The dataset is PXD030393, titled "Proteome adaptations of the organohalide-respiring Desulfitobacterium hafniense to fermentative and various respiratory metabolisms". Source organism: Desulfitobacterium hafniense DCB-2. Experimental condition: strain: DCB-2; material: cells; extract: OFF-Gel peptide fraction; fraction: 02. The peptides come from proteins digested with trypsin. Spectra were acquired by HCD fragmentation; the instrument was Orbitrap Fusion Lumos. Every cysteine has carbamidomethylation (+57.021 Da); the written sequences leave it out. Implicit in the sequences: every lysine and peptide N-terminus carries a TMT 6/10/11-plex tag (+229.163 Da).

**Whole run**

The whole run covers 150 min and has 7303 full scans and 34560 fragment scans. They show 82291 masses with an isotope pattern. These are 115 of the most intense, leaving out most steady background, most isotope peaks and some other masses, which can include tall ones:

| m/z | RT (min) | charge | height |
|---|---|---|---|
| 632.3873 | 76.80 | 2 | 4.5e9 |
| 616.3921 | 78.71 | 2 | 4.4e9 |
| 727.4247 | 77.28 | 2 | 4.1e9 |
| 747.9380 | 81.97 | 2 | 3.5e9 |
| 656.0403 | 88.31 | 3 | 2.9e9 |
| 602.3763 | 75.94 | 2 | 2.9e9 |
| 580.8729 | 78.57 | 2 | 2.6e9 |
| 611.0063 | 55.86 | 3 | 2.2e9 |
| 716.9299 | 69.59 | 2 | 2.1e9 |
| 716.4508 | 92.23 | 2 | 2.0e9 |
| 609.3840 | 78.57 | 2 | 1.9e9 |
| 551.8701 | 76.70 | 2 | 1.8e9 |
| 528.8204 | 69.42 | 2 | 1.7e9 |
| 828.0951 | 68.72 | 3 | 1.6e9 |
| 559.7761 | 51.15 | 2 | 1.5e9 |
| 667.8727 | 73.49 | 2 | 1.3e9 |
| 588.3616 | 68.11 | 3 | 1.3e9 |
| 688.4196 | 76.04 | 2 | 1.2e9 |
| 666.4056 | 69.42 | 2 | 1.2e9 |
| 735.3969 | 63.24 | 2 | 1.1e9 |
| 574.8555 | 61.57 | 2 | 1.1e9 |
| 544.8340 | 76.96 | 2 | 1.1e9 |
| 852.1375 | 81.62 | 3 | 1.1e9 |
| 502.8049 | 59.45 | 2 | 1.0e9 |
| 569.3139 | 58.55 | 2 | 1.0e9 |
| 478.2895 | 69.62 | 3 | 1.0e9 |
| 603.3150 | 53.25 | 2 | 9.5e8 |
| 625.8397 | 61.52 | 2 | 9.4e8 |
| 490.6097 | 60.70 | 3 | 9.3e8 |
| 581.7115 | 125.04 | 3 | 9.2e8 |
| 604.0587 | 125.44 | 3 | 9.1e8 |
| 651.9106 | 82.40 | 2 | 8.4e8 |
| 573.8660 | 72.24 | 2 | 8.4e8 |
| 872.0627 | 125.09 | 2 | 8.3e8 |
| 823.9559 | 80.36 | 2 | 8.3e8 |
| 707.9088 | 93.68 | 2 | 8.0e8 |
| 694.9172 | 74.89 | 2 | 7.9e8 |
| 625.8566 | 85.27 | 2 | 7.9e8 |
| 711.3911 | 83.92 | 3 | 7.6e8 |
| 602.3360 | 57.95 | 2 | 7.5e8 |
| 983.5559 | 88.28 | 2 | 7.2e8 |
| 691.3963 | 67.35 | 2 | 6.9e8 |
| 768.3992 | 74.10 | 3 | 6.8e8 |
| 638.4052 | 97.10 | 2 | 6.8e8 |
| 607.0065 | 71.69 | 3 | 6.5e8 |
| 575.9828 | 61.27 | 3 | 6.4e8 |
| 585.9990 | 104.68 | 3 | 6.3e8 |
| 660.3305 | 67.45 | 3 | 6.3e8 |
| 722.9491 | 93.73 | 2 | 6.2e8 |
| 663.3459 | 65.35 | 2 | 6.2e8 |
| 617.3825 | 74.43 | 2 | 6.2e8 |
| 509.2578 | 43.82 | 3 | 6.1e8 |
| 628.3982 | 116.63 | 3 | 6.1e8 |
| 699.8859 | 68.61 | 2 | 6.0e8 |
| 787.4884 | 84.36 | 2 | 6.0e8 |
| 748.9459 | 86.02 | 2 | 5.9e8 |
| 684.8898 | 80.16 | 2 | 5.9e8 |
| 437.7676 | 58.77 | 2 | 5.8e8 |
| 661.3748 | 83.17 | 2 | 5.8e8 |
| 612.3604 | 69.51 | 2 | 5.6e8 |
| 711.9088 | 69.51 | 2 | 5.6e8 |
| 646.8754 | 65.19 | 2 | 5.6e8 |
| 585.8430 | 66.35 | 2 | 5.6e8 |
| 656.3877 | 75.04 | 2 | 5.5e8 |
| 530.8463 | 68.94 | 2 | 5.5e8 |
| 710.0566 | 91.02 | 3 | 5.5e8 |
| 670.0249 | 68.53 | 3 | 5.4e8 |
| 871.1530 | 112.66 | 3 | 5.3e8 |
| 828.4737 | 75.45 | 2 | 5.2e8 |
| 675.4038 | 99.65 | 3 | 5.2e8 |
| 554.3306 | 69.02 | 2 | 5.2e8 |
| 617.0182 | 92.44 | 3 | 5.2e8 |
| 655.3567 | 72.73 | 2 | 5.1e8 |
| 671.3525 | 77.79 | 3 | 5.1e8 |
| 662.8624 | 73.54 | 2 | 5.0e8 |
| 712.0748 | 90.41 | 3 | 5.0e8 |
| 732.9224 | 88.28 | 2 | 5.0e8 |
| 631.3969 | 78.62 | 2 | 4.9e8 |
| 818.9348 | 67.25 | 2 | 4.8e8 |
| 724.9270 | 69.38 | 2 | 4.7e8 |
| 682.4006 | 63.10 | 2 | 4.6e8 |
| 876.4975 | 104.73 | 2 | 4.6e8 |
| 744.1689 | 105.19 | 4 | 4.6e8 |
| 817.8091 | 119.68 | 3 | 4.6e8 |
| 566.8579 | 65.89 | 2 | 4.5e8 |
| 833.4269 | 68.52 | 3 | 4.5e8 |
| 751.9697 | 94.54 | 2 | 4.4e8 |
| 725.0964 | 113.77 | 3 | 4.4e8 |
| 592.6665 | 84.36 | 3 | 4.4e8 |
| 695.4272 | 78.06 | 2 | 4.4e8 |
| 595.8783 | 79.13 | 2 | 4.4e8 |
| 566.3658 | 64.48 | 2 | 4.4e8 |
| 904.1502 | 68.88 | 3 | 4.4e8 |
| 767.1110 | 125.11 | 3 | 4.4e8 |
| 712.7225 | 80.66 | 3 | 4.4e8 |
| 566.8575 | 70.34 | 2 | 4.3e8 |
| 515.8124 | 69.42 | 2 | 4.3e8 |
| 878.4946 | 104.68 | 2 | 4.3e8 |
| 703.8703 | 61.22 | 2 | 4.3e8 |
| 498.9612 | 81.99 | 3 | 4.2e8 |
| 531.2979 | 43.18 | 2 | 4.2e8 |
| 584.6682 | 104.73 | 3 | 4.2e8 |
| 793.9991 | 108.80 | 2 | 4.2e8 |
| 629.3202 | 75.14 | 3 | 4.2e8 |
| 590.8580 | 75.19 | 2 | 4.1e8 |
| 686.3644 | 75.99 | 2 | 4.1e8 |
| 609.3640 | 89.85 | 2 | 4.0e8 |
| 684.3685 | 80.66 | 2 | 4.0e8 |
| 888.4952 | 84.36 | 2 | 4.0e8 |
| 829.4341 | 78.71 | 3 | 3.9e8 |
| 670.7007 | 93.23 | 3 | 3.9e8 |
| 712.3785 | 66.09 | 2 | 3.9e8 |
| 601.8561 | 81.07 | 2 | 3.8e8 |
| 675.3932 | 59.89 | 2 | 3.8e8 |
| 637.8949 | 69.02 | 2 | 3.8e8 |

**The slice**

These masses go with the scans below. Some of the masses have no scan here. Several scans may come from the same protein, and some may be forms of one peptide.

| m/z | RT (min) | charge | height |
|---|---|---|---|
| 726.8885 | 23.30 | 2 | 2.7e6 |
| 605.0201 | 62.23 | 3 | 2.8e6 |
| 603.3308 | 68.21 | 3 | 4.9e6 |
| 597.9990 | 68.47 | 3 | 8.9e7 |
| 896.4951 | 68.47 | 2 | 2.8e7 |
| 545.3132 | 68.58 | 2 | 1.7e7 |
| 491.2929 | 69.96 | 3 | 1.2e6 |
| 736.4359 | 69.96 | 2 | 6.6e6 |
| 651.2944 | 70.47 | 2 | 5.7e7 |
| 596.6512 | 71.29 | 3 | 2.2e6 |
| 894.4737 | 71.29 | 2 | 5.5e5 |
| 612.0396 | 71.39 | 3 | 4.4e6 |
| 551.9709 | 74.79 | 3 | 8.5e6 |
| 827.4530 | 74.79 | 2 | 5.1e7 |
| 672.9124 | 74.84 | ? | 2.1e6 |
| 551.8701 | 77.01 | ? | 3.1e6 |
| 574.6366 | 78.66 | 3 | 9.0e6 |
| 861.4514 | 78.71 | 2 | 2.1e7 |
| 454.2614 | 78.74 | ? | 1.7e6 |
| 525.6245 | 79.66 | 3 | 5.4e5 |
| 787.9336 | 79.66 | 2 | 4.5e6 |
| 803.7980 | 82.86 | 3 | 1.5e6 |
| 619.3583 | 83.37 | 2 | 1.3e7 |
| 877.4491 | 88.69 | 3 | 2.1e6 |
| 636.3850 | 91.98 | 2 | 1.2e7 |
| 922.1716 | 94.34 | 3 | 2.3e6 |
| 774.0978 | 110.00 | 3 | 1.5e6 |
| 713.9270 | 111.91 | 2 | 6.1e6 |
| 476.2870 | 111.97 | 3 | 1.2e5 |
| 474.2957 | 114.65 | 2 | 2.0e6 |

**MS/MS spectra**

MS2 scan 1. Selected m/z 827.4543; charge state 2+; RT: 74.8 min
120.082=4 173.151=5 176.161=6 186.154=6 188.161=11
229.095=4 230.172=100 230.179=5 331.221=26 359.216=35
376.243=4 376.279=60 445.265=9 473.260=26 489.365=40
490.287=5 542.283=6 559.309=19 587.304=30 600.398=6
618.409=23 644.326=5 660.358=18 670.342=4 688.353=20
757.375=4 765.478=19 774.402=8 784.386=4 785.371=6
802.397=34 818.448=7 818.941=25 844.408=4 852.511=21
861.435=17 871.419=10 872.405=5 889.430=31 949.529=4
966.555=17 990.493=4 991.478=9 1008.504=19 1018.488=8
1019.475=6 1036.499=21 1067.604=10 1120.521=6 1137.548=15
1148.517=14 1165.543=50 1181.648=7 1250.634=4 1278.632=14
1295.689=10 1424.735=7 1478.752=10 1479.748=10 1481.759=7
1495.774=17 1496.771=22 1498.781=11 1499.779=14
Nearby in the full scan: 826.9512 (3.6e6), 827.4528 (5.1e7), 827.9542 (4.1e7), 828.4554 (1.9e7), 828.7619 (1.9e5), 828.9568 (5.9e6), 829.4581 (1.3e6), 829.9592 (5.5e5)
Assignments:
376.279	y1+ +K
489.365	y2+ +I
618.409	y3+ +E
765.478	y4+ +F
852.511	y5+ +S
966.555	y6+ +N
1067.604	y7+ +T
1181.648	y8+ +N
1295.689	y9+ +N
359.216	b1+ +E
473.260	b2+ +N
587.304	b3+ +N
688.353	b4+ +T
802.397	b5+ +N
889.430	b6+ +S
1036.499	b7+ +F
1165.543	b8+ +E
1278.632	b9+ +I
600.398	y3-H2O+
949.529	y6-NH3+
670.342	b4-H2O+
784.386	b5-H2O+
785.371	b5-NH3+
871.419	b6-H2O+
872.405	b6-NH3+
1018.488	b7-H2O+
1019.475	b7-NH3+
1148.517	b8-NH3+
331.221	a1+
445.265	a2+
559.309	a3+
660.358	a4+
774.402	a5+
861.435	a6+
1008.504	a7+
1137.548	a8+
1250.634	a9+
818.448	precursor-H2O++
818.941	precursor-NH3++
229.095	internal NN
120.082	imm F
230.172	intact tag
What it could be: {"ENNTNSFEIK": "99%"}

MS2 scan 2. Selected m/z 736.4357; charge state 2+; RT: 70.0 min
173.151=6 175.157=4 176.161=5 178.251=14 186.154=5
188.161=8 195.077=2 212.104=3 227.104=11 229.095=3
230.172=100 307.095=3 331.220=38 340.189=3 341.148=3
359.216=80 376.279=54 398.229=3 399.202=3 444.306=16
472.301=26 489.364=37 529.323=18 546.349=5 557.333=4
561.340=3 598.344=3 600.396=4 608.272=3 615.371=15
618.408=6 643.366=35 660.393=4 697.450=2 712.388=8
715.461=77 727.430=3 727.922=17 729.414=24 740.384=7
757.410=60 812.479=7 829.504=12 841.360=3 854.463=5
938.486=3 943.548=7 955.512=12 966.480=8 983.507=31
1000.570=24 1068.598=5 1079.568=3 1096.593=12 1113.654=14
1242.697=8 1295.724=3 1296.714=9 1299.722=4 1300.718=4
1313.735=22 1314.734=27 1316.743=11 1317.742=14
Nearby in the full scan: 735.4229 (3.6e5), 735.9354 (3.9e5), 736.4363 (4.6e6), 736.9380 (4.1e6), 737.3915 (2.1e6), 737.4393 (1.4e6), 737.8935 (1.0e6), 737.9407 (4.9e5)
Assignments:
376.279	y1+ +K
489.364	y2+ +I
618.408	y3+ +E
715.461	y4+ +P
829.504	y5+ +N
943.548	y6+ +N
1000.570	y7+ +G
1113.654	y8+ +I
557.333	y8++
359.216	b1+ +E
472.301	b2+ +I
529.323	b3+ +G
643.366	b4+ +N
757.410	b5+ +N
854.463	b6+ +P
983.507	b7+ +E
1096.593	b8+ +I
600.396	y3-H2O+
697.450	y4-H2O+
812.479	y5-NH3+
740.384	b5-NH3+
966.480	b7-NH3+
1079.568	b8-NH3+
331.220	a1+
444.306	a2+
615.371	a4+
729.414	a5+
955.512	a7+
1068.598	a8+
727.430	precursor-H2O++
727.922	precursor-NH3++
212.104	internal NP
227.104	internal PE
229.095	internal NN
340.189	internal PEI
341.148	internal NPE
399.202	internal IGNN
230.172	intact tag
What it could be: {"EIGNNPEIK": "99%"}

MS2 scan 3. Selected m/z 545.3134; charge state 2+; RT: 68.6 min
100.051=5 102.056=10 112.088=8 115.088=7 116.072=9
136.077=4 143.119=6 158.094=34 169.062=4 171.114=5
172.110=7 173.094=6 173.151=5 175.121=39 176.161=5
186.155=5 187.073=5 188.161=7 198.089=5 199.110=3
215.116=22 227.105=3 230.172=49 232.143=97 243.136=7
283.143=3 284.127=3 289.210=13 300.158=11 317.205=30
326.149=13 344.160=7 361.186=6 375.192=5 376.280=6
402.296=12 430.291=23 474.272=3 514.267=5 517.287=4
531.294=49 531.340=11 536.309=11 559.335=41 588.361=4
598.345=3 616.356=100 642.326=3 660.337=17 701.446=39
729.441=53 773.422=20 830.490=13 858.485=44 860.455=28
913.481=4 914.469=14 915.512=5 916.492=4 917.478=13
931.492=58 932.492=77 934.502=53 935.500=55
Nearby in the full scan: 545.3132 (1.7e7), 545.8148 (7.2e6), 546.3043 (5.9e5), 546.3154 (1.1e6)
Assignments:
175.121	y1+ +R
232.143	y2+ +G
361.186	y3+ +E
474.272	y4+ +L
531.294	y5+ +G
660.337	y6+ +E
773.422	y7+ +L
317.205	b1+ +S
430.291	b2+ +L
559.335	b3+ +E
616.356	b4+ +G
729.441	b5+ +L
858.485	b6+ +E
915.512	b7+ +G
158.094	y1-NH3+
215.116	y2-NH3+
344.160	y3-NH3+
514.267	y5-NH3+
642.326	y6-H2O+
598.345	b4-H2O+
289.210	a1+
402.296	a2+
531.340	a3+
588.361	a4+
701.446	a5+
830.490	a6+
536.309	precursor-H2O++
143.119	internal GL-CO
169.062	internal EG-H2O
171.114	internal GL
187.073	internal EG
243.136	internal LE
300.158	internal LEG
102.056	imm E
112.088	imm R-NH3
230.172	intact tag
What it could be: {"SLEGLEGR": "99%"}

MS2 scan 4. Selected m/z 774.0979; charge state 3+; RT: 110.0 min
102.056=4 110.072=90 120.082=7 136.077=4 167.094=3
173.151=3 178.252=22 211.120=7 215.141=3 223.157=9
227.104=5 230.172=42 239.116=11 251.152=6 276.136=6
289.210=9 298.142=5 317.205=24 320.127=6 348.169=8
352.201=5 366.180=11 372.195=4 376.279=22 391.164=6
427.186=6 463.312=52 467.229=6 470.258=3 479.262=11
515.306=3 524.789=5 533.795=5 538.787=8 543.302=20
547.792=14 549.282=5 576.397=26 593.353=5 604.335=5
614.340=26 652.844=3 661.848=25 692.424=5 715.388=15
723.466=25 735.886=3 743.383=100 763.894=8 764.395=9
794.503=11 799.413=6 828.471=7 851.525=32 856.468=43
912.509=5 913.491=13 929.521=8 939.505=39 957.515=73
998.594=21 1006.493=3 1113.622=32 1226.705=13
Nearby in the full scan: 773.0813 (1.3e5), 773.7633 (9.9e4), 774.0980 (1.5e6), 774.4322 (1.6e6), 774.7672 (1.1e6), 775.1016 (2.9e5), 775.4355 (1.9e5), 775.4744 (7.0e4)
Assignments:
376.279	y1+ +K
463.312	y2+ +S
576.397	y3+ +I
723.466	y4+ +F
794.503	y5+ +A
851.525	y6+ +G
998.594	y7+ +F
1113.622	y8+ +D
1226.705	y9+ +L
317.205	b1+ +S
543.302	b3+ +PE
614.340	b4+ +A
743.383	b5+ +E
856.468	b6+ +I
957.515	b7+ +T
547.792	b8++ +H
604.335	b9++ +L
661.848	b10++ +D
763.894	b12++ +FG
799.413	b13++ +A
223.157	y2-H2O++
939.505	b7-H2O+
538.787	b8-H2O++
652.844	b10-H2O++
289.210	a1+
515.306	a3+
715.388	a5+
828.471	a6+
929.521	a7+
211.120	internal TH-CO
215.141	internal IT
227.104	internal PE
239.116	internal TH
251.152	internal HL
276.136	internal FGA
298.142	internal PEA
320.127	internal DFG
352.201	internal ITH
366.180	internal HLD
391.164	internal DFGA
427.186	internal PEAE
467.229	internal THLD
102.056	imm E
110.072	imm H
120.082	imm F
230.172	intact tag
764.395	b12++ isotope
What it could be: {"SPEAEITHLDFGAFISK": "99%"}

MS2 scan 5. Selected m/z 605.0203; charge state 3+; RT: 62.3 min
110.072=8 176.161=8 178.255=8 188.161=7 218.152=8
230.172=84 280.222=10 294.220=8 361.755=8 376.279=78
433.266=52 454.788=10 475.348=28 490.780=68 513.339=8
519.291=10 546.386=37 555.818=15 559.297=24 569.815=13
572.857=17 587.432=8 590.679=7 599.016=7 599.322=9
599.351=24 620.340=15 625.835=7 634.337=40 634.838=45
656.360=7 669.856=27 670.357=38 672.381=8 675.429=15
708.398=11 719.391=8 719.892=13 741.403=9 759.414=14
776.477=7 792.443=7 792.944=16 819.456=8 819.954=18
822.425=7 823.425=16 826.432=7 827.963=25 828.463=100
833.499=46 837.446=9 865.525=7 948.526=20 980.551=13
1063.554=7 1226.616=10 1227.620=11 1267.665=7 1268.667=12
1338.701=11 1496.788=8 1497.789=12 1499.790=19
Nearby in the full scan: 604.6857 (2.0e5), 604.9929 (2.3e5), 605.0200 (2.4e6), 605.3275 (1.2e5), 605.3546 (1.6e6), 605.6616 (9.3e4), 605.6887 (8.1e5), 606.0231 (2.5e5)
Assignments:
376.279	y1+ +K
475.348	y2+ +V
546.386	y3+ +A
675.429	y4+ +E
776.477	y5+ +T
833.499	y6+ +G
948.526	y7+ +D
1063.554	y8+ +D
1226.616	y9+ +Y
587.432	b1+ +K
294.220	b1++
865.525	b3+ +YD
433.266	b3++
980.551	b4+ +D
490.780	b4++
519.291	b5++ +G
569.815	b6++ +T
1267.665	b7+ +E
634.337	b7++
1338.701	b8+ +A
669.856	b8++
719.391	b9++ +V
599.016	precursor-H2O+++
230.172	intact tag
634.838	b7++ isotope
670.357	b8++ isotope
719.892	b9++ isotope
1227.620	y9+ isotope
What it could be: {"KYDDGTEAVK": "99%"}

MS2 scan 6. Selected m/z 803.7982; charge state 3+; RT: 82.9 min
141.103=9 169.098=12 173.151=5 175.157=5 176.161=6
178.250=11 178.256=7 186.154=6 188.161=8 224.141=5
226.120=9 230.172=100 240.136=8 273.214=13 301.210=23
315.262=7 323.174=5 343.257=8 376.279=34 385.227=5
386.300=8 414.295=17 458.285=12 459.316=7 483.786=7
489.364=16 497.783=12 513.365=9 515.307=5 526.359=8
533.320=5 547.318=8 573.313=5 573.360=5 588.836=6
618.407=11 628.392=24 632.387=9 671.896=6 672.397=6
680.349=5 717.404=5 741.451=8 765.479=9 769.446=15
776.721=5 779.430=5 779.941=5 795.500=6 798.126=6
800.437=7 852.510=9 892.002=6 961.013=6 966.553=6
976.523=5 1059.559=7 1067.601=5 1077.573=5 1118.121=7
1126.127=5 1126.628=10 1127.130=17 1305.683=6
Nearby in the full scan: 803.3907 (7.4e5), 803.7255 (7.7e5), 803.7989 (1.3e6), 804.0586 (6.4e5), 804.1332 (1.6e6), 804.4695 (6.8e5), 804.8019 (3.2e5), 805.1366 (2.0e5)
Compared with scan 1, the neutral mass is about 755.48 Da heavier. Recurring here: scan 1's y1+, y2+, y3+, y4+, y5+, y6+ and y7+.
Assignments:
376.279	y1+ +K
489.364	y2+ +I
618.407	y3+ +E
765.479	y4+ +F
852.510	y5+ +S
966.553	y6+ +N
483.786	y6++
1067.601	y7+ +T
301.210	b1+ +A
414.295	b2+ +I
513.365	b3+ +V
628.392	b4+ +D
671.896	b8++
961.013	b13++
273.214	a1+
386.300	a2+
798.126	precursor-NH3+++
230.172	intact tag
672.397	b8++ isotope
What it could be: {"AIVDKENNTNSFEIK": "99%"}

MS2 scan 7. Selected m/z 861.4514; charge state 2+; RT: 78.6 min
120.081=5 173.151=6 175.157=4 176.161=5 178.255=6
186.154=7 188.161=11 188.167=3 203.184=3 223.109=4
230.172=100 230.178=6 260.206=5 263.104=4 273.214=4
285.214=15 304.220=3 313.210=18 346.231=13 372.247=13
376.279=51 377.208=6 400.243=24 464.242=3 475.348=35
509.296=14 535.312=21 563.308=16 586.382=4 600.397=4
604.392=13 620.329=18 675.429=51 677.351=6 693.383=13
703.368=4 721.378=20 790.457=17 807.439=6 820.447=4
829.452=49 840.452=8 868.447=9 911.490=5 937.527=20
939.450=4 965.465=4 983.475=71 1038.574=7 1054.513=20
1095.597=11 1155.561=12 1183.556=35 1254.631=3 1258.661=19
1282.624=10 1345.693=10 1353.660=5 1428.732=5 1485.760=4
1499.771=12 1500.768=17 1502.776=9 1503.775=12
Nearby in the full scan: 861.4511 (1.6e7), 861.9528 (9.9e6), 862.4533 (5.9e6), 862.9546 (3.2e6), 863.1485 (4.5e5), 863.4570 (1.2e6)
Assignments:
376.279	y1+ +K
475.348	y2+ +V
604.392	y3+ +E
675.429	y4+ +A
790.457	y5+ +D
937.527	y6+ +F
1038.574	y7+ +T
1095.597	y8+ +G
1258.661	y9+ +Y
1345.693	y10+ +S
377.208	b1+ +M[Oxidation]
464.242	b2+ +S
586.382	y3-H2O+
400.243	b2-CH4SO+
563.308	b3-CH4SO+
620.329	b4-CH4SO+
721.378	b5-CH4SO+
868.447	b6-CH4SO+
983.475	b7-CH4SO+
1054.513	b8-CH4SO+
1183.556	b9-CH4SO+
1282.624	b10-CH4SO+
829.452	precursor-CH4SO++
120.081	imm F
230.172	intact tag
What it could be: {"M[Oxidation]SYGTFDAEVK": "99%"}

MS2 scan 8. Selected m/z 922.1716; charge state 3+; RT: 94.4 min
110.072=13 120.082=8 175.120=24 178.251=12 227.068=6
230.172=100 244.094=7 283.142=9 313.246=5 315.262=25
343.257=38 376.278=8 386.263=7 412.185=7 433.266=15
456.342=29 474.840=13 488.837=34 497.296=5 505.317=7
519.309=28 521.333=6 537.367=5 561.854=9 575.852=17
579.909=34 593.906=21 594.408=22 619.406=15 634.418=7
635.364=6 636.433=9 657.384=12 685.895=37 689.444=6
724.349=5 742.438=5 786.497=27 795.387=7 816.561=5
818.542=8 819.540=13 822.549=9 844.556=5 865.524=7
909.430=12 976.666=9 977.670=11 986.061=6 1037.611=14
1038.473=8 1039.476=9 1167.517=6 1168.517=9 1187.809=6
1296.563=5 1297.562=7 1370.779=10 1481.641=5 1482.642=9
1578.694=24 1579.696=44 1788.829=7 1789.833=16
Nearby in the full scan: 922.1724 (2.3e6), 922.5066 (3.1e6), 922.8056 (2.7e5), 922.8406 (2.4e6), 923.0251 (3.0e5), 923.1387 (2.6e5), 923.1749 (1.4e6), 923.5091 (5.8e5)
Assignments:
175.120	y1+ +R
724.349	y5+
795.387	y6+ +A
909.430	y7+ +N
1038.473	y8+ +E
1167.517	y9+ +E
1296.563	y10+ +E
1481.641	y12+ +GQ
1578.694	y13+ +P
1788.829	y15+ +PI
343.257	b1+ +I
456.342	b2+ +I
619.406	b3+ +Y
976.666	b4+ +K
488.837	b4++
537.367	b5++ +P
593.906	b6++ +I
315.262	a1+
283.142	internal PGQ
412.185	internal PGQE
634.418	internal IYK
120.082	imm F
230.172	intact tag
594.408	b6++ isotope
977.670	b4+ isotope
1039.476	y8+ isotope
1297.562	y10+ isotope
1482.642	y12+ isotope
1579.696	y13+ isotope
What it could be: {"IIYKPIPGQEEENACFLER": "99%"}

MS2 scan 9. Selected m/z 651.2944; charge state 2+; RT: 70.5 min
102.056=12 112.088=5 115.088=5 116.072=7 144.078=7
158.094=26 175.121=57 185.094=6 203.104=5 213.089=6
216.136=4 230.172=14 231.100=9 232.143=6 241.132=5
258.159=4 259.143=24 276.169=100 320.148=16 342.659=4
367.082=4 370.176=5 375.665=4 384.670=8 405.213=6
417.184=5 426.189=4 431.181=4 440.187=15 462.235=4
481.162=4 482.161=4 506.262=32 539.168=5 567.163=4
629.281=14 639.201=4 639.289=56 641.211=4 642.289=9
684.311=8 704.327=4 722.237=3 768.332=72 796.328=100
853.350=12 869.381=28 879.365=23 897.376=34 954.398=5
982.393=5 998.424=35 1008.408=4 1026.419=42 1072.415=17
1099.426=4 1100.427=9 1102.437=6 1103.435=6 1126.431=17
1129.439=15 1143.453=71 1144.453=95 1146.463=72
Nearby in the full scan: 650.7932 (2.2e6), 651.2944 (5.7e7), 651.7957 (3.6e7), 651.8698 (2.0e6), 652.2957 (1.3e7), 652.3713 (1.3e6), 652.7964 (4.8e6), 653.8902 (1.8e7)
Assignments: none
What it could be: no reliable match

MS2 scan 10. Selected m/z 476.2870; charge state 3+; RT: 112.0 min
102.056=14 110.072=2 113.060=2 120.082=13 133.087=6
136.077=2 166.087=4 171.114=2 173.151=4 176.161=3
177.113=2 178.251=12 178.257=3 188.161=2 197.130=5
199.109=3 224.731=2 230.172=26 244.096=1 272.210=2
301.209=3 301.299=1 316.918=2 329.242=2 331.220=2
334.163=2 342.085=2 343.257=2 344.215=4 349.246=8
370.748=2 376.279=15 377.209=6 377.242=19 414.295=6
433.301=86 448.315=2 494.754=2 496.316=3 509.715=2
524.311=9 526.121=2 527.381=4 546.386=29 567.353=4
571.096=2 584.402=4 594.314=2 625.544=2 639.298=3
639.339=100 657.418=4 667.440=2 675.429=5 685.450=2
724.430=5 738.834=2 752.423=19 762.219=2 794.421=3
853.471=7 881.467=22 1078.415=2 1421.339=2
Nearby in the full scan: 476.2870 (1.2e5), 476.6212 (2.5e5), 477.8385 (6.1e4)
Assignments:
376.279	y1+ +K
433.301	y2+ +G
546.386	y3+ +I
675.429	y4+ +E
377.242	b1+ +F
524.311	b2+ +F
639.339	b3+ +D
752.423	b4+ +L
881.467	b5+ +E
657.418	y4-H2O+
349.246	a1+
496.316	a2+
724.430	a4+
853.471	a5+
171.114	internal IG
102.056	imm E
120.082	imm F
230.172	intact tag
What it could be: {"FFDLEIGK": "99%"}

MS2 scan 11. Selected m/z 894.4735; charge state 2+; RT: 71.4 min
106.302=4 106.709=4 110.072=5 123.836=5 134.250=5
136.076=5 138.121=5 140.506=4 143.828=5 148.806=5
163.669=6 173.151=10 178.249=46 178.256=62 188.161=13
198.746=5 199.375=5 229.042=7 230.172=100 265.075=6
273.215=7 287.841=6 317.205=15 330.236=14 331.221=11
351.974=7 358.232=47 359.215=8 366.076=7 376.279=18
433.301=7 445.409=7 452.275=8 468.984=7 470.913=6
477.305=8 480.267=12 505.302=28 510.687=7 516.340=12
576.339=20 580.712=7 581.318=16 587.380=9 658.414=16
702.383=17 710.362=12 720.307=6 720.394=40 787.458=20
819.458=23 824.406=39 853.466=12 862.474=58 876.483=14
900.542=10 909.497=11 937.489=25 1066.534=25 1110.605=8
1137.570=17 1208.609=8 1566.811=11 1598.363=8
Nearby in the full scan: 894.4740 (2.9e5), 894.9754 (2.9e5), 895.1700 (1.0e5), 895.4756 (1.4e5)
Assignments:
376.279	y1+ +K
317.205	b1+ +S
480.267	b2+ +Y
581.318	b3+ +T
710.362	b4+ +E
824.406	b5+ +N
937.489	b6+ +I
1066.534	b7+ +E
1137.570	b8+ +A
1208.609	b9+ +A
505.302	y2-H2O+
516.340	y3-CH4SO+
587.380	y4-CH4SO+
658.414	y5-CH4SO+
787.458	y6-CH4SO+
900.542	y7-CH4SO+
452.275	a2+
909.497	a6+
862.474	precursor-CH4SO++
136.076	imm Y
230.172	intact tag
What it could be: {"SYTENIEAAGM[Oxidation]K": "98%"}

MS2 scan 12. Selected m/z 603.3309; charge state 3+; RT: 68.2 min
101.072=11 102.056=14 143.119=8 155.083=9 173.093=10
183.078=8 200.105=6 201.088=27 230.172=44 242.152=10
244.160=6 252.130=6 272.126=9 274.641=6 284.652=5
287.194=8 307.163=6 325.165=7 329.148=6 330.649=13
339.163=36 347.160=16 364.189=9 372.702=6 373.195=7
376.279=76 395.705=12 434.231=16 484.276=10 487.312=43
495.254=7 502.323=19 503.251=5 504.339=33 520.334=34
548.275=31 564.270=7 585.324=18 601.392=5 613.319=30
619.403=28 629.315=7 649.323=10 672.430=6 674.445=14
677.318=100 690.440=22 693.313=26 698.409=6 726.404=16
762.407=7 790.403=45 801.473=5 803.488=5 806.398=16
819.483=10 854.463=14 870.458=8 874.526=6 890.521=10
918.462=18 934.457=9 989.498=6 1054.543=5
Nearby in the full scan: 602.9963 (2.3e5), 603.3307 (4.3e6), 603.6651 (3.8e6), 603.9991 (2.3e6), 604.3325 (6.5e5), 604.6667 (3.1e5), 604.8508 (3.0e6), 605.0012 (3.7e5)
Assignments:
376.279	y1+ +K
504.339	y2+ +Q
674.445	y4+ +AV
803.488	y5+ +E
874.526	y6+ +A
287.194	b1+ +G
564.270	b3+ +M[Dioxidation]N
693.313	b4+ +E
806.398	b5+ +L
934.457	b6+ +Q
487.312	y2-NH3+
244.160	y2-NH3++
272.126	internal AEA
329.148	internal QAE
101.072	imm Q
102.056	imm E
230.172	intact tag
What it could be: {"GM[Dioxidation]NELQAEAVQK": "90%"}

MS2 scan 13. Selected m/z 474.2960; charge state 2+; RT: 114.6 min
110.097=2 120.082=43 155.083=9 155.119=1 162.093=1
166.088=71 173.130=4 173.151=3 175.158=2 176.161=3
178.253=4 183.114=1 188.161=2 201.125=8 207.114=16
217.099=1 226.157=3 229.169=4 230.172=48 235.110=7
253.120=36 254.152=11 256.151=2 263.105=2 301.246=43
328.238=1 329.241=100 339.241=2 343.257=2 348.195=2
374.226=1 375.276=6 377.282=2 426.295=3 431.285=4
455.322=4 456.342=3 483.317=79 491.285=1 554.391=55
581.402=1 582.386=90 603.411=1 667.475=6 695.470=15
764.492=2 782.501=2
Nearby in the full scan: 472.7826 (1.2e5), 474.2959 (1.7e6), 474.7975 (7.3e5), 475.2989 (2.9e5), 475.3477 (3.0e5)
Assignments:
166.088	y1+ +F
253.120	y2+ +S
329.241	b1+ +V
426.295	b2+ +P
483.317	b3+ +G
582.386	b4+ +V
695.470	b5+ +L
782.501	b6+ +S
235.110	y2-H2O+
348.195	y3-H2O+
764.492	b6-H2O+
301.246	a1+
455.322	a3+
554.391	a4+
667.475	a5+
155.083	internal PG
173.130	internal LS-CO
183.114	internal LS-H2O
201.125	internal LS
254.152	internal PGV
120.082	imm F
230.172	intact tag
What it could be: {"VPGVLSF": "98%"}

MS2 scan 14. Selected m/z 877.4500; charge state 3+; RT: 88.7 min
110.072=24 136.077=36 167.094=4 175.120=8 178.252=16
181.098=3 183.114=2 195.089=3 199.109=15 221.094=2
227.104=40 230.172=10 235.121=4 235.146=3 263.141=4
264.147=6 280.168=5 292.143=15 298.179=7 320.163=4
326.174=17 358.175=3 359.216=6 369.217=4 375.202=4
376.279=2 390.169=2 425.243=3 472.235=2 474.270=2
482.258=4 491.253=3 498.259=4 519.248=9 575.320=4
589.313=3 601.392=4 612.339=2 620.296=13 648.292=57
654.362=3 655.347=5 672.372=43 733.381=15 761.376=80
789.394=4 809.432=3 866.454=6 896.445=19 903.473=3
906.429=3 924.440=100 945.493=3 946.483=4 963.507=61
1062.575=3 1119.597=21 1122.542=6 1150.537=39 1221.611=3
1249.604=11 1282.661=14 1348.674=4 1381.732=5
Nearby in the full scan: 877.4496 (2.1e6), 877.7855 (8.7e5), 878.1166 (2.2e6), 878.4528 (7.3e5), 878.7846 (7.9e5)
Assignments:
175.120	y1+ +R
375.202	y3+ +AE
474.270	y4+ +V
575.320	y5+ +T
672.372	y6+ +P
809.432	y7+ +H
866.454	y8+ +G
963.507	y9+ +P
482.258	y9++
1062.575	y10+ +V
1119.597	y11+ +G
1282.661	y12+ +Y
1381.732	y13+ +V
359.216	b1+ +E
519.248	b2+ +C
648.292	b3+ +E
761.376	b4+ +L
924.440	b5+ +Y
1150.537	b7+ +PE
1249.604	b8+ +V
1348.674	b9+ +V
358.175	y3-NH3+
654.362	y6-H2O+
655.347	y6-NH3+
945.493	y9-H2O+
946.483	y9-NH3+
906.429	b5-H2O+
491.253	a2+
620.296	a3+
733.381	a4+
896.445	a5+
1122.542	a7+
1221.611	a8+
167.094	internal GH-CO
181.098	internal PT-H2O
195.089	internal GH
199.109	internal PT
221.094	internal YG
227.104	internal PE
235.121	internal HP
235.146	internal VY-CO
263.141	internal VY
280.168	internal PTV-H2O
292.143	internal PGH
298.179	internal PTV
320.163	internal VYG
326.174	internal PEV
369.217	internal PTVA
390.169	internal YPE
425.243	internal PEVV
498.259	internal PTVAE
589.313	internal PGHPTV
110.072	imm H
136.077	imm Y
230.172	intact tag
What it could be: {"ECELYPEVVYGVPGHPTVAER": "99%"}

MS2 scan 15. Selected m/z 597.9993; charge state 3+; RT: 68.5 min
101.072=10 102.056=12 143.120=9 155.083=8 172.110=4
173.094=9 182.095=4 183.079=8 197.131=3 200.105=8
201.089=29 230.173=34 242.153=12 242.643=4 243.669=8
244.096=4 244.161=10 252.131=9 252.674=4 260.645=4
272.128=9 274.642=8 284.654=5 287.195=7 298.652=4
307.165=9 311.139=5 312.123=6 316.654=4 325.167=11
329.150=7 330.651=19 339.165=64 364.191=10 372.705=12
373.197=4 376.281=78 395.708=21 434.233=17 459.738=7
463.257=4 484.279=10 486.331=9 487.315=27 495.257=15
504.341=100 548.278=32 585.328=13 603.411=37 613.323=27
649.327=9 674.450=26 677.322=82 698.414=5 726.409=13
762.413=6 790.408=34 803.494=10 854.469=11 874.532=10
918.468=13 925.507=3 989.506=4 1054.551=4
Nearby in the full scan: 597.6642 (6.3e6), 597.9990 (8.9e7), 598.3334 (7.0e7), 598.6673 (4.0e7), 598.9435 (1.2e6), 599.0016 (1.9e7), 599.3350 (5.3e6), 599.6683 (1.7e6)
Against scan 12, the neutral mass is about 15.99 Da lighter. Shared peaks include scan 12's b1+, y1+, y2+, y4+, y5+ and y6+. Moved by the same mass: that scan's b3+ to 548.278, b4+ to 677.322, b5+ to 790.408, b6+ to 918.468.
Assignments:
376.281	y1+ +K
504.341	y2+ +Q
252.674	y2++
603.411	y3+ +V
674.450	y4+ +A
803.494	y5+ +E
874.532	y6+ +A
287.195	b1+ +G
434.233	b2+ +M[Oxidation]
548.278	b3+ +N
677.322	b4+ +E
790.408	b5+ +L
918.468	b6+ +Q
989.506	b7+ +A
486.331	y2-H2O+
487.315	y2-NH3+
244.161	y2-NH3++
484.279	b3-CH4SO+
613.323	b4-CH4SO+
726.409	b5-CH4SO+
854.469	b6-CH4SO+
925.507	b7-CH4SO+
1054.551	b8-CH4SO+
649.327	a4+
762.413	a5+
172.110	internal QA-CO
173.094	internal AE-CO
183.079	internal AE-H2O
200.105	internal QA
201.089	internal AE
242.153	internal LQ
244.096	internal NE
272.128	internal AEA
311.139	internal QAE-H2O
329.150	internal QAE
101.072	imm Q
102.056	imm E
230.173	intact tag
What it could be: {"GM[Oxidation]NELQAEAVQK": "99%"}

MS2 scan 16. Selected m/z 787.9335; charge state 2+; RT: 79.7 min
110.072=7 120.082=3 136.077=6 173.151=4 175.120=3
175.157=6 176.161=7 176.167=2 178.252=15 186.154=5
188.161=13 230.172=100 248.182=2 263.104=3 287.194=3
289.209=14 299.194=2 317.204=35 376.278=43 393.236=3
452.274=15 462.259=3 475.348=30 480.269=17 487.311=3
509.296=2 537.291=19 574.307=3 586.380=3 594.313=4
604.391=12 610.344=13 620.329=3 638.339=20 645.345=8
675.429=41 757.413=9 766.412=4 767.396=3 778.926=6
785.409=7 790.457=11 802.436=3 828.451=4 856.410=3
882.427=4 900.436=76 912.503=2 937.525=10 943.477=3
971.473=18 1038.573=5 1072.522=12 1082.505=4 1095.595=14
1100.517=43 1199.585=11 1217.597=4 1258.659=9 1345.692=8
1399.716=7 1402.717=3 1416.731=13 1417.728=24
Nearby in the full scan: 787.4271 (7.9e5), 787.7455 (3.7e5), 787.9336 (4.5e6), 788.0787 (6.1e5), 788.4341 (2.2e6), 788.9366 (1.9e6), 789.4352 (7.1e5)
Compared with scan 7, the neutral mass is about 147.04 Da lighter. Shared peaks include that scan's y2+, y3+, y4+, y5+, y6+, y7+, y8+ and y9+. Moved by the same mass: scan 7's b2+ to 317.204 (b1+ here).
Assignments:
376.278	y1+ +K
475.348	y2+ +V
604.391	y3+ +E
675.429	y4+ +A
790.457	y5+ +D
937.525	y6+ +F
1038.573	y7+ +T
1095.595	y8+ +G
1258.659	y9+ +Y
317.204	b1+ +S
480.269	b2+ +Y
537.291	b3+ +G
638.339	b4+ +T
785.409	b5+ +F
900.436	b6+ +D
971.473	b7+ +A
1100.517	b8+ +E
1199.585	b9+ +V
586.380	y3-H2O+
462.259	b2-H2O+
620.329	b4-H2O+
767.396	b5-H2O+
882.427	b6-H2O+
1082.505	b8-H2O+
289.209	a1+
452.274	a2+
509.296	a3+
610.344	a4+
757.413	a5+
943.477	a7+
1072.522	a8+
778.926	precursor-H2O++
263.104	internal FD
120.082	imm F
136.077	imm Y
230.172	intact tag
What it could be: {"SYGTFDAEVK": "99%"}

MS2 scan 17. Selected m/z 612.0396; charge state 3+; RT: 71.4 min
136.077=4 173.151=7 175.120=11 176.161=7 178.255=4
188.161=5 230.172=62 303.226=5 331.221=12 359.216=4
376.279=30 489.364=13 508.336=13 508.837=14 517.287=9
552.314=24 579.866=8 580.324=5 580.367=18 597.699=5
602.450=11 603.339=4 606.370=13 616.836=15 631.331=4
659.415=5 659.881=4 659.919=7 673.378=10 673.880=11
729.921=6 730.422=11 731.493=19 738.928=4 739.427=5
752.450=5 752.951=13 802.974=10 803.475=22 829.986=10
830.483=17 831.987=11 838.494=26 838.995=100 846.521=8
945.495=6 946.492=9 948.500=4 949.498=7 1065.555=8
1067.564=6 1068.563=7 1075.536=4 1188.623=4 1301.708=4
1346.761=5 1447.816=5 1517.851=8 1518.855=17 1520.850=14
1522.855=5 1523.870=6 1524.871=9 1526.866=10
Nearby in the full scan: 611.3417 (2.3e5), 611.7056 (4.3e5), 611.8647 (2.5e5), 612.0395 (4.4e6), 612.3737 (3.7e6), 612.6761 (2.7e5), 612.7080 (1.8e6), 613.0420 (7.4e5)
Assignments:
376.279	y1+ +K
489.364	y2+ +L
602.450	y3+ +L
731.493	y4+ +E
846.521	y5+ +D
659.415	y7++ +NK
752.450	y9++ +GE
331.221	b1+ +T
517.287	b3+ +GE
631.331	b4+ +N
552.314	b6++ +KD
616.836	b7++ +E
673.378	b8++ +L
729.921	b9++ +L
303.226	a1+
603.339	a4+
606.370	precursor-NH3+++
230.172	intact tag
659.919	y7++ isotope
673.880	b8++ isotope
What it could be: {"TGENKDELLK": "99%"}

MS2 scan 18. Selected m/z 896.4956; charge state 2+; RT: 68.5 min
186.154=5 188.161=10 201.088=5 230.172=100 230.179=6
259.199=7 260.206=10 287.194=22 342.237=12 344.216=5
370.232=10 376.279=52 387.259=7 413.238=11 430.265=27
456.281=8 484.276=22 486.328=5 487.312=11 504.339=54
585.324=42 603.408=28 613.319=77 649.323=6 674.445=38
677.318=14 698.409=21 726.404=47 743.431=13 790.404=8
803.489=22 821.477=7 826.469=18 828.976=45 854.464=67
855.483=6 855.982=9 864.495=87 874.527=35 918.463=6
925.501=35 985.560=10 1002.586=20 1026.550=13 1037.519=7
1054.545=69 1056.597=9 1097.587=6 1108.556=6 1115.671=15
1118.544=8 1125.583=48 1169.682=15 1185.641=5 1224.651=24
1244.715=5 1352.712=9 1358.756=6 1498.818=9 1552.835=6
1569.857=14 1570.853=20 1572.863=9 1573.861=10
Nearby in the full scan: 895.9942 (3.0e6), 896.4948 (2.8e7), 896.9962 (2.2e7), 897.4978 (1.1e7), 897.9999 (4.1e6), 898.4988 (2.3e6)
Same neutral mass as scan 15, in a different charge state and at about the same time. Recurring here: that scan's b5+, b6+, y1+, y2+, y3+, y4+, y5+ and y6+.
Assignments:
376.279	y1+ +K
504.339	y2+ +Q
603.408	y3+ +V
674.445	y4+ +A
803.489	y5+ +E
874.527	y6+ +A
1002.586	y7+ +Q
1115.671	y8+ +L
1244.715	y9+ +E
1358.756	y10+ +N
287.194	b1+ +G
677.318	b4+ +M[Oxidation]NE
790.404	b5+ +L
918.463	b6+ +Q
1118.544	b8+ +AE
486.328	y2-H2O+
487.312	y2-NH3+
985.560	y7-NH3+
370.232	b2-CH4SO+
484.276	b3-CH4SO+
613.319	b4-CH4SO+
726.404	b5-CH4SO+
854.464	b6-CH4SO+
925.501	b7-CH4SO+
1054.545	b8-CH4SO+
1125.583	b9-CH4SO+
1224.651	b10-CH4SO+
1352.712	b11-CH4SO+
259.199	a1+
649.323	a4+
864.495	precursor-CH4SO++
230.172	intact tag
What it could be: {"GM[Oxidation]NELQAEAVQK": "99%"}

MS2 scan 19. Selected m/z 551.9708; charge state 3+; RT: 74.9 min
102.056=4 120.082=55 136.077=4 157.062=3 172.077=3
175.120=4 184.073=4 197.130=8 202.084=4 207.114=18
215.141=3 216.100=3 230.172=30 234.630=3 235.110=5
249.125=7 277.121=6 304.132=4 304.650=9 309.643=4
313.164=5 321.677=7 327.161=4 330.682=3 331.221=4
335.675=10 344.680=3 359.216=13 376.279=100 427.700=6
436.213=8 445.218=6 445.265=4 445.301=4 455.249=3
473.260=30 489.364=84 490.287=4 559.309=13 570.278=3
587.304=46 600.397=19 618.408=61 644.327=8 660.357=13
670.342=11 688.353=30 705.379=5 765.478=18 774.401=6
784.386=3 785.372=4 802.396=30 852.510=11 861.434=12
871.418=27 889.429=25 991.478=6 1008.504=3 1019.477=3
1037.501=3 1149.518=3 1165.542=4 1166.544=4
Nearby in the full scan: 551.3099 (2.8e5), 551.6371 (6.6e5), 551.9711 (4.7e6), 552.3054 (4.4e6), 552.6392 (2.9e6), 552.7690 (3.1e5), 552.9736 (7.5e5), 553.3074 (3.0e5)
Same neutral mass as scan 1, in a different charge state and at about the same time. Recurring here: scan 1's b5+, b6+, b8+, y1+, y2+, y3+, y4+ and y5+.
Assignments:
376.279	y1+ +K
489.364	y2+ +I
618.408	y3+ +E
765.478	y4+ +F
852.510	y5+ +S
359.216	b1+ +E
473.260	b2+ +N
587.304	b3+ +N
688.353	b4+ +T
802.396	b5+ +N
889.429	b6+ +S
1165.542	b8+ +FE
600.397	y3-H2O+
455.249	b2-H2O+
570.278	b3-NH3+
670.342	b4-H2O+
784.386	b5-H2O+
785.372	b5-NH3+
871.418	b6-H2O+
1019.477	b7-NH3+
331.221	a1+
445.265	a2+
559.309	a3+
660.357	a4+
774.401	a5+
861.434	a6+
184.073	internal NS-H2O
202.084	internal NS
207.114	internal SF-CO
216.100	internal NT
235.110	internal SF
249.125	internal FE-CO
277.121	internal FE
102.056	imm E
120.082	imm F
230.172	intact tag
1166.544	b8+ isotope
What it could be: {"ENNTNSFEIK": "99%"}

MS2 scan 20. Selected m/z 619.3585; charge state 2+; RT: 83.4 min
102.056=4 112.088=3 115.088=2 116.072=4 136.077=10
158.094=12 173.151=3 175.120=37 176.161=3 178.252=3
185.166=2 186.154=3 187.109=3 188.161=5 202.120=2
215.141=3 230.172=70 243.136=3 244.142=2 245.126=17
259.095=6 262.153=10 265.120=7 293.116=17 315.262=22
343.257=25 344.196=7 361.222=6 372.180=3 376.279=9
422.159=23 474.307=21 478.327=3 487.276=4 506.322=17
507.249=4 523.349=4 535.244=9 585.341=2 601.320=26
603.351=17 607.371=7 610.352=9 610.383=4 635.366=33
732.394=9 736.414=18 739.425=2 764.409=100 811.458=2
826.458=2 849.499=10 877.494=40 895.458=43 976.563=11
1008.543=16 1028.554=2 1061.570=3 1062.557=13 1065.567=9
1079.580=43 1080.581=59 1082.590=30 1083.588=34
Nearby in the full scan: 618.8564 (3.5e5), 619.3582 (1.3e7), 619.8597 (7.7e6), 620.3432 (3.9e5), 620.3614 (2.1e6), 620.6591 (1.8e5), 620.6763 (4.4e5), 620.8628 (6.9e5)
Assignments:
175.120	y1+ +R
262.153	y2+ +S
361.222	y3+ +V
474.307	y4+ +I
603.351	y5+ +E
732.394	y6+ +E
895.458	y7+ +Y
343.257	b1+ +I
506.322	b2+ +Y
635.366	b3+ +E
764.409	b4+ +E
877.494	b5+ +I
976.563	b6+ +V
158.094	y1-NH3+
244.142	y2-H2O+
245.126	y2-NH3+
344.196	y3-NH3+
585.341	y5-H2O+
315.262	a1+
478.327	a2+
607.371	a3+
736.414	a4+
849.499	a5+
610.352	precursor-H2O++
187.109	internal VS
215.141	internal EI-CO
243.136	internal EI
259.095	internal EE
265.120	internal YE-CO
293.116	internal YE
372.180	internal EEI
422.159	internal YEE
535.244	internal YEEI
102.056	imm E
112.088	imm R-NH3
136.077	imm Y
230.172	intact tag
What it could be: {"IYEEIVSR": "99%"}

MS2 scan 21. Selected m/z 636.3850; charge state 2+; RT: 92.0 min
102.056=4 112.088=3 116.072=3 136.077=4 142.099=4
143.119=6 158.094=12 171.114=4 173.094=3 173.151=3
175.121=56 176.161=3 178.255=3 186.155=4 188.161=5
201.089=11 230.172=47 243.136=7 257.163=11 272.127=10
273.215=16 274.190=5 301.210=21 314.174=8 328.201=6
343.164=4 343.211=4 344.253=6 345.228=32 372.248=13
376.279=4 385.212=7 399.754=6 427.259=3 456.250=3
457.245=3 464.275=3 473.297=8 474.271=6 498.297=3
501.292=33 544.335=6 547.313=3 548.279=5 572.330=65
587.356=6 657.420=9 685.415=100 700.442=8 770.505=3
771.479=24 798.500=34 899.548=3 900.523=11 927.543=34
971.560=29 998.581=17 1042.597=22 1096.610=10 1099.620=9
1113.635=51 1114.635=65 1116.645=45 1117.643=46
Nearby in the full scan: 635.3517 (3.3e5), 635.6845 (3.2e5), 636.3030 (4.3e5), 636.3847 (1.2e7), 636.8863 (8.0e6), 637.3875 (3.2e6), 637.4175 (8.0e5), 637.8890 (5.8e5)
Assignments:
175.121	y1+ +R
274.190	y2+ +V
345.228	y3+ +A
474.271	y4+ +E
587.356	y5+ +I
700.442	y6+ +L
771.479	y7+ +A
900.523	y8+ +E
971.560	y9+ +A
301.210	b1+ +A
372.248	b2+ +A
501.292	b3+ +E
572.330	b4+ +A
685.415	b5+ +L
798.500	b6+ +I
927.543	b7+ +E
998.581	b8+ +A
158.094	y1-NH3+
257.163	y2-NH3+
328.201	y3-NH3+
457.245	y4-NH3+
273.215	a1+
344.253	a2+
473.297	a3+
544.335	a4+
657.420	a5+
770.505	a6+
899.548	a7+
143.119	internal AV-CO
171.114	internal AV
173.094	internal AE-CO
201.089	internal AE
243.136	internal IE
272.127	internal AEA
314.174	internal EAL
385.212	internal AEAL
427.259	internal EALI
102.056	imm E
112.088	imm R-NH3
230.172	intact tag
What it could be: {"AAEALIEAVR": "99%"}

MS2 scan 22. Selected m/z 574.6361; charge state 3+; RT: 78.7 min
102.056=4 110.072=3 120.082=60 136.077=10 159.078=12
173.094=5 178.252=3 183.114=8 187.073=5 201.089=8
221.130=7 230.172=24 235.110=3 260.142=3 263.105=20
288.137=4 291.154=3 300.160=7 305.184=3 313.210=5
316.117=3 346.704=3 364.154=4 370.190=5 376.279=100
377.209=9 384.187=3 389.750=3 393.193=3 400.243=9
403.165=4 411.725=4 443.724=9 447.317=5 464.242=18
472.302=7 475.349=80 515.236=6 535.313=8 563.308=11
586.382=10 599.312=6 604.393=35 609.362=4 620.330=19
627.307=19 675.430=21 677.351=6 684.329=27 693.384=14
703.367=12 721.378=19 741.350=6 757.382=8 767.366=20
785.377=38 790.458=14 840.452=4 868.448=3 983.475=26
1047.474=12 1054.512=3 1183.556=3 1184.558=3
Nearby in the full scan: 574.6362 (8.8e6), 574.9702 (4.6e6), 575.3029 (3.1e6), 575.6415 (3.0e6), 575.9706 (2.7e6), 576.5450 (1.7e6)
Same neutral mass as scan 7, at another charge and at about the same time. The peaks in common include scan 7's b1+, b2+, y1+, y2+, y3+, y4+ and y5+.
Assignments:
376.279	y1+ +K
475.349	y2+ +V
604.393	y3+ +E
675.430	y4+ +A
790.458	y5+ +D
377.209	b1+ +M[Oxidation]
464.242	b2+ +S
627.307	b3+ +Y
684.329	b4+ +G
785.377	b5+ +T
1047.474	b7+ +FD
586.382	y3-H2O+
400.243	b2-CH4SO+
563.308	b3-CH4SO+
620.330	b4-CH4SO+
721.378	b5-CH4SO+
767.366	b5-H2O+
868.448	b6-CH4SO+
983.475	b7-CH4SO+
1054.512	b8-CH4SO+
1183.556	b9-CH4SO+
599.312	a3+
757.382	a5+
159.078	internal GT
173.094	internal AE-CO
187.073	internal DA
201.089	internal AE
235.110	internal FD-CO
263.105	internal FD
300.160	internal AEV
316.117	internal DAE
364.154	internal TFD
102.056	imm E
120.082	imm F
136.077	imm Y
230.172	intact tag
1184.558	b9-CH4SO+ isotope
What it could be: {"M[Oxidation]SYGTFDAEVK": "99%"}

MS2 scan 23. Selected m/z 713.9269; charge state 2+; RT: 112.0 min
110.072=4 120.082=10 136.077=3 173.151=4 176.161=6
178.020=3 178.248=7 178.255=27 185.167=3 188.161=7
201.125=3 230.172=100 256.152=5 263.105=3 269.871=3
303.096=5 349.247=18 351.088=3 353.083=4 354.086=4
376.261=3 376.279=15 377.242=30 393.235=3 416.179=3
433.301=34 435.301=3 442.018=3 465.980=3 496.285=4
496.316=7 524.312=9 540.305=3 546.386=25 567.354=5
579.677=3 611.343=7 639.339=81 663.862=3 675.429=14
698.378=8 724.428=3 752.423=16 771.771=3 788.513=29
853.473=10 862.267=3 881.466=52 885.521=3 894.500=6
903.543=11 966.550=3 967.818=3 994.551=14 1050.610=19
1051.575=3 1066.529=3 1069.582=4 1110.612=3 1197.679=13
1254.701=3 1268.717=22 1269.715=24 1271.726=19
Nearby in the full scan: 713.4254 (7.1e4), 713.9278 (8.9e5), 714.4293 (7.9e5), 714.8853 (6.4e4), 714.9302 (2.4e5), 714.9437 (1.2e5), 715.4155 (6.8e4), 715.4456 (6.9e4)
Same neutral mass as scan 10, at another charge and at about the same time. Shared peaks include scan 10's b2+, b3+, b4+, b5+, y1+, y2+, y3+ and y4+.
Assignments:
376.279	y1+ +K
433.301	y2+ +G
546.386	y3+ +I
675.429	y4+ +E
788.513	y5+ +L
903.543	y6+ +D
1050.610	y7+ +F
377.242	b1+ +F
524.312	b2+ +F
639.339	b3+ +D
752.423	b4+ +L
881.466	b5+ +E
994.551	b6+ +I
1051.575	b7+ +G
349.247	a1+
496.316	a2+
611.343	a3+
724.428	a4+
853.473	a5+
263.105	internal FD
120.082	imm F
230.172	intact tag
What it could be: {"FFDLEIGK": "99%"}

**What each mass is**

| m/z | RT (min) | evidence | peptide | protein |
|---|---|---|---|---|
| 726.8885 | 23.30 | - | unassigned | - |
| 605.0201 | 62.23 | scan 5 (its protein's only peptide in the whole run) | KYDDGTEAVK | Quaternary amine transport ATP-binding protein (B8FXA9) (rests on one peptide) |
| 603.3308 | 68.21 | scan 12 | GM[Dioxidation]NELQAEAVQK | Cytochrome bd ubiquinol oxidase subunit I (B8G248) |
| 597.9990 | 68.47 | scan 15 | GM[Oxidation]NELQAEAVQK | Cytochrome bd ubiquinol oxidase subunit I (B8G248) |
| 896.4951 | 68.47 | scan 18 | GM[Oxidation]NELQAEAVQK | Cytochrome bd ubiquinol oxidase subunit I (B8G248) |
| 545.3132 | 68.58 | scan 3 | SLEGLEGR | Monogalactosyldiacylglycerol synthase (B8FVI2) |
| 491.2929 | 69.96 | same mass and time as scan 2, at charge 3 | EIGNNPEIK | MazG family protein (B8FZC0) |
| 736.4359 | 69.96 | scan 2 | EIGNNPEIK | MazG family protein (B8FZC0) |
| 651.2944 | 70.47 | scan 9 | unassigned | - |
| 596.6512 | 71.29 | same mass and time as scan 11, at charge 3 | SYTENIEAAGM[Oxidation]K | Transcriptional regulator, GntR family (B8FXN5) |
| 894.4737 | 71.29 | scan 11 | SYTENIEAAGM[Oxidation]K | Transcriptional regulator, GntR family (B8FXN5) |
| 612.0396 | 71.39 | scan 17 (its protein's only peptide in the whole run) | TGENKDELLK | era (rests on one peptide) |
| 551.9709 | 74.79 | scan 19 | ENNTNSFEIK | Cytochrome bd ubiquinol oxidase subunit I (B8G248) |
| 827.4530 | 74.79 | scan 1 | ENNTNSFEIK | Cytochrome bd ubiquinol oxidase subunit I (B8G248) |
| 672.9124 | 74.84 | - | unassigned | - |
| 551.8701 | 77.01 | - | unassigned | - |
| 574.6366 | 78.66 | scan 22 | M[Oxidation]SYGTFDAEVK | Cytochrome bd ubiquinol oxidase subunit I (B8G248) |
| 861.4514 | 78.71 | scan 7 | M[Oxidation]SYGTFDAEVK | Cytochrome bd ubiquinol oxidase subunit I (B8G248) |
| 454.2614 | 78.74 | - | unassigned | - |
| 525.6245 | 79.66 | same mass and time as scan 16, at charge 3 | SYGTFDAEVK | Cytochrome bd ubiquinol oxidase subunit I (B8G248) |
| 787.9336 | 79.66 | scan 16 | SYGTFDAEVK | Cytochrome bd ubiquinol oxidase subunit I (B8G248) |
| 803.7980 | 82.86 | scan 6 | AIVDKENNTNSFEIK | Cytochrome bd ubiquinol oxidase subunit I (B8G248) |
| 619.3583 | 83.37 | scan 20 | IYEEIVSR | MazG family protein (B8FZC0) |
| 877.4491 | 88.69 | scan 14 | ECELYPEVVYGVPGHPTVAER | MazG family protein (B8FZC0) |
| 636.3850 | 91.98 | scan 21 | AAEALIEAVR | Monogalactosyldiacylglycerol synthase (B8FVI2) |
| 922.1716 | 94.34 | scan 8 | IIYKPIPGQEEENACFLER | Monogalactosyldiacylglycerol synthase (B8FVI2) |
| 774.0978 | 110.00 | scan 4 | SPEAEITHLDFGAFISK | Monogalactosyldiacylglycerol synthase (B8FVI2) |
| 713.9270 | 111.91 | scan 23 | FFDLEIGK | Transcriptional regulator, GntR family (B8FXN5) |
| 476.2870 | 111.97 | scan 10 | FFDLEIGK | Transcriptional regulator, GntR family (B8FXN5) |
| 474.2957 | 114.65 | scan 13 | VPGVLSF | Cytochrome bd ubiquinol oxidase subunit I (B8G248) |

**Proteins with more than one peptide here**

- Scans 1, 6, 7, 12, 13, 15, 16, 18, 19 and 22: 6 peptides of Cytochrome bd ubiquinol oxidase subunit I (Dhaf_1310, B8G248). These scans cover residues 269-313 of its 462 residues.
- Scans 2, 14 and 20: 3 peptides of MazG family protein (Dhaf_0134, B8FZC0). These scans cover residues 68-75, 79-99 and 482-490 of its 493 residues.
- Scans 3, 4, 8 and 21: 4 peptides of Monogalactosyldiacylglycerol synthase (Dhaf_4379, B8FVI2). These scans cover residues 20-29, 32-48, 250-257 and 299-317 of its 372 residues.
- Scans 10, 11 and 23: 2 peptides of Transcriptional regulator, GntR family (Dhaf_4635, B8FXN5). These scans cover residues 87-98 and 144-151 of its 250 residues.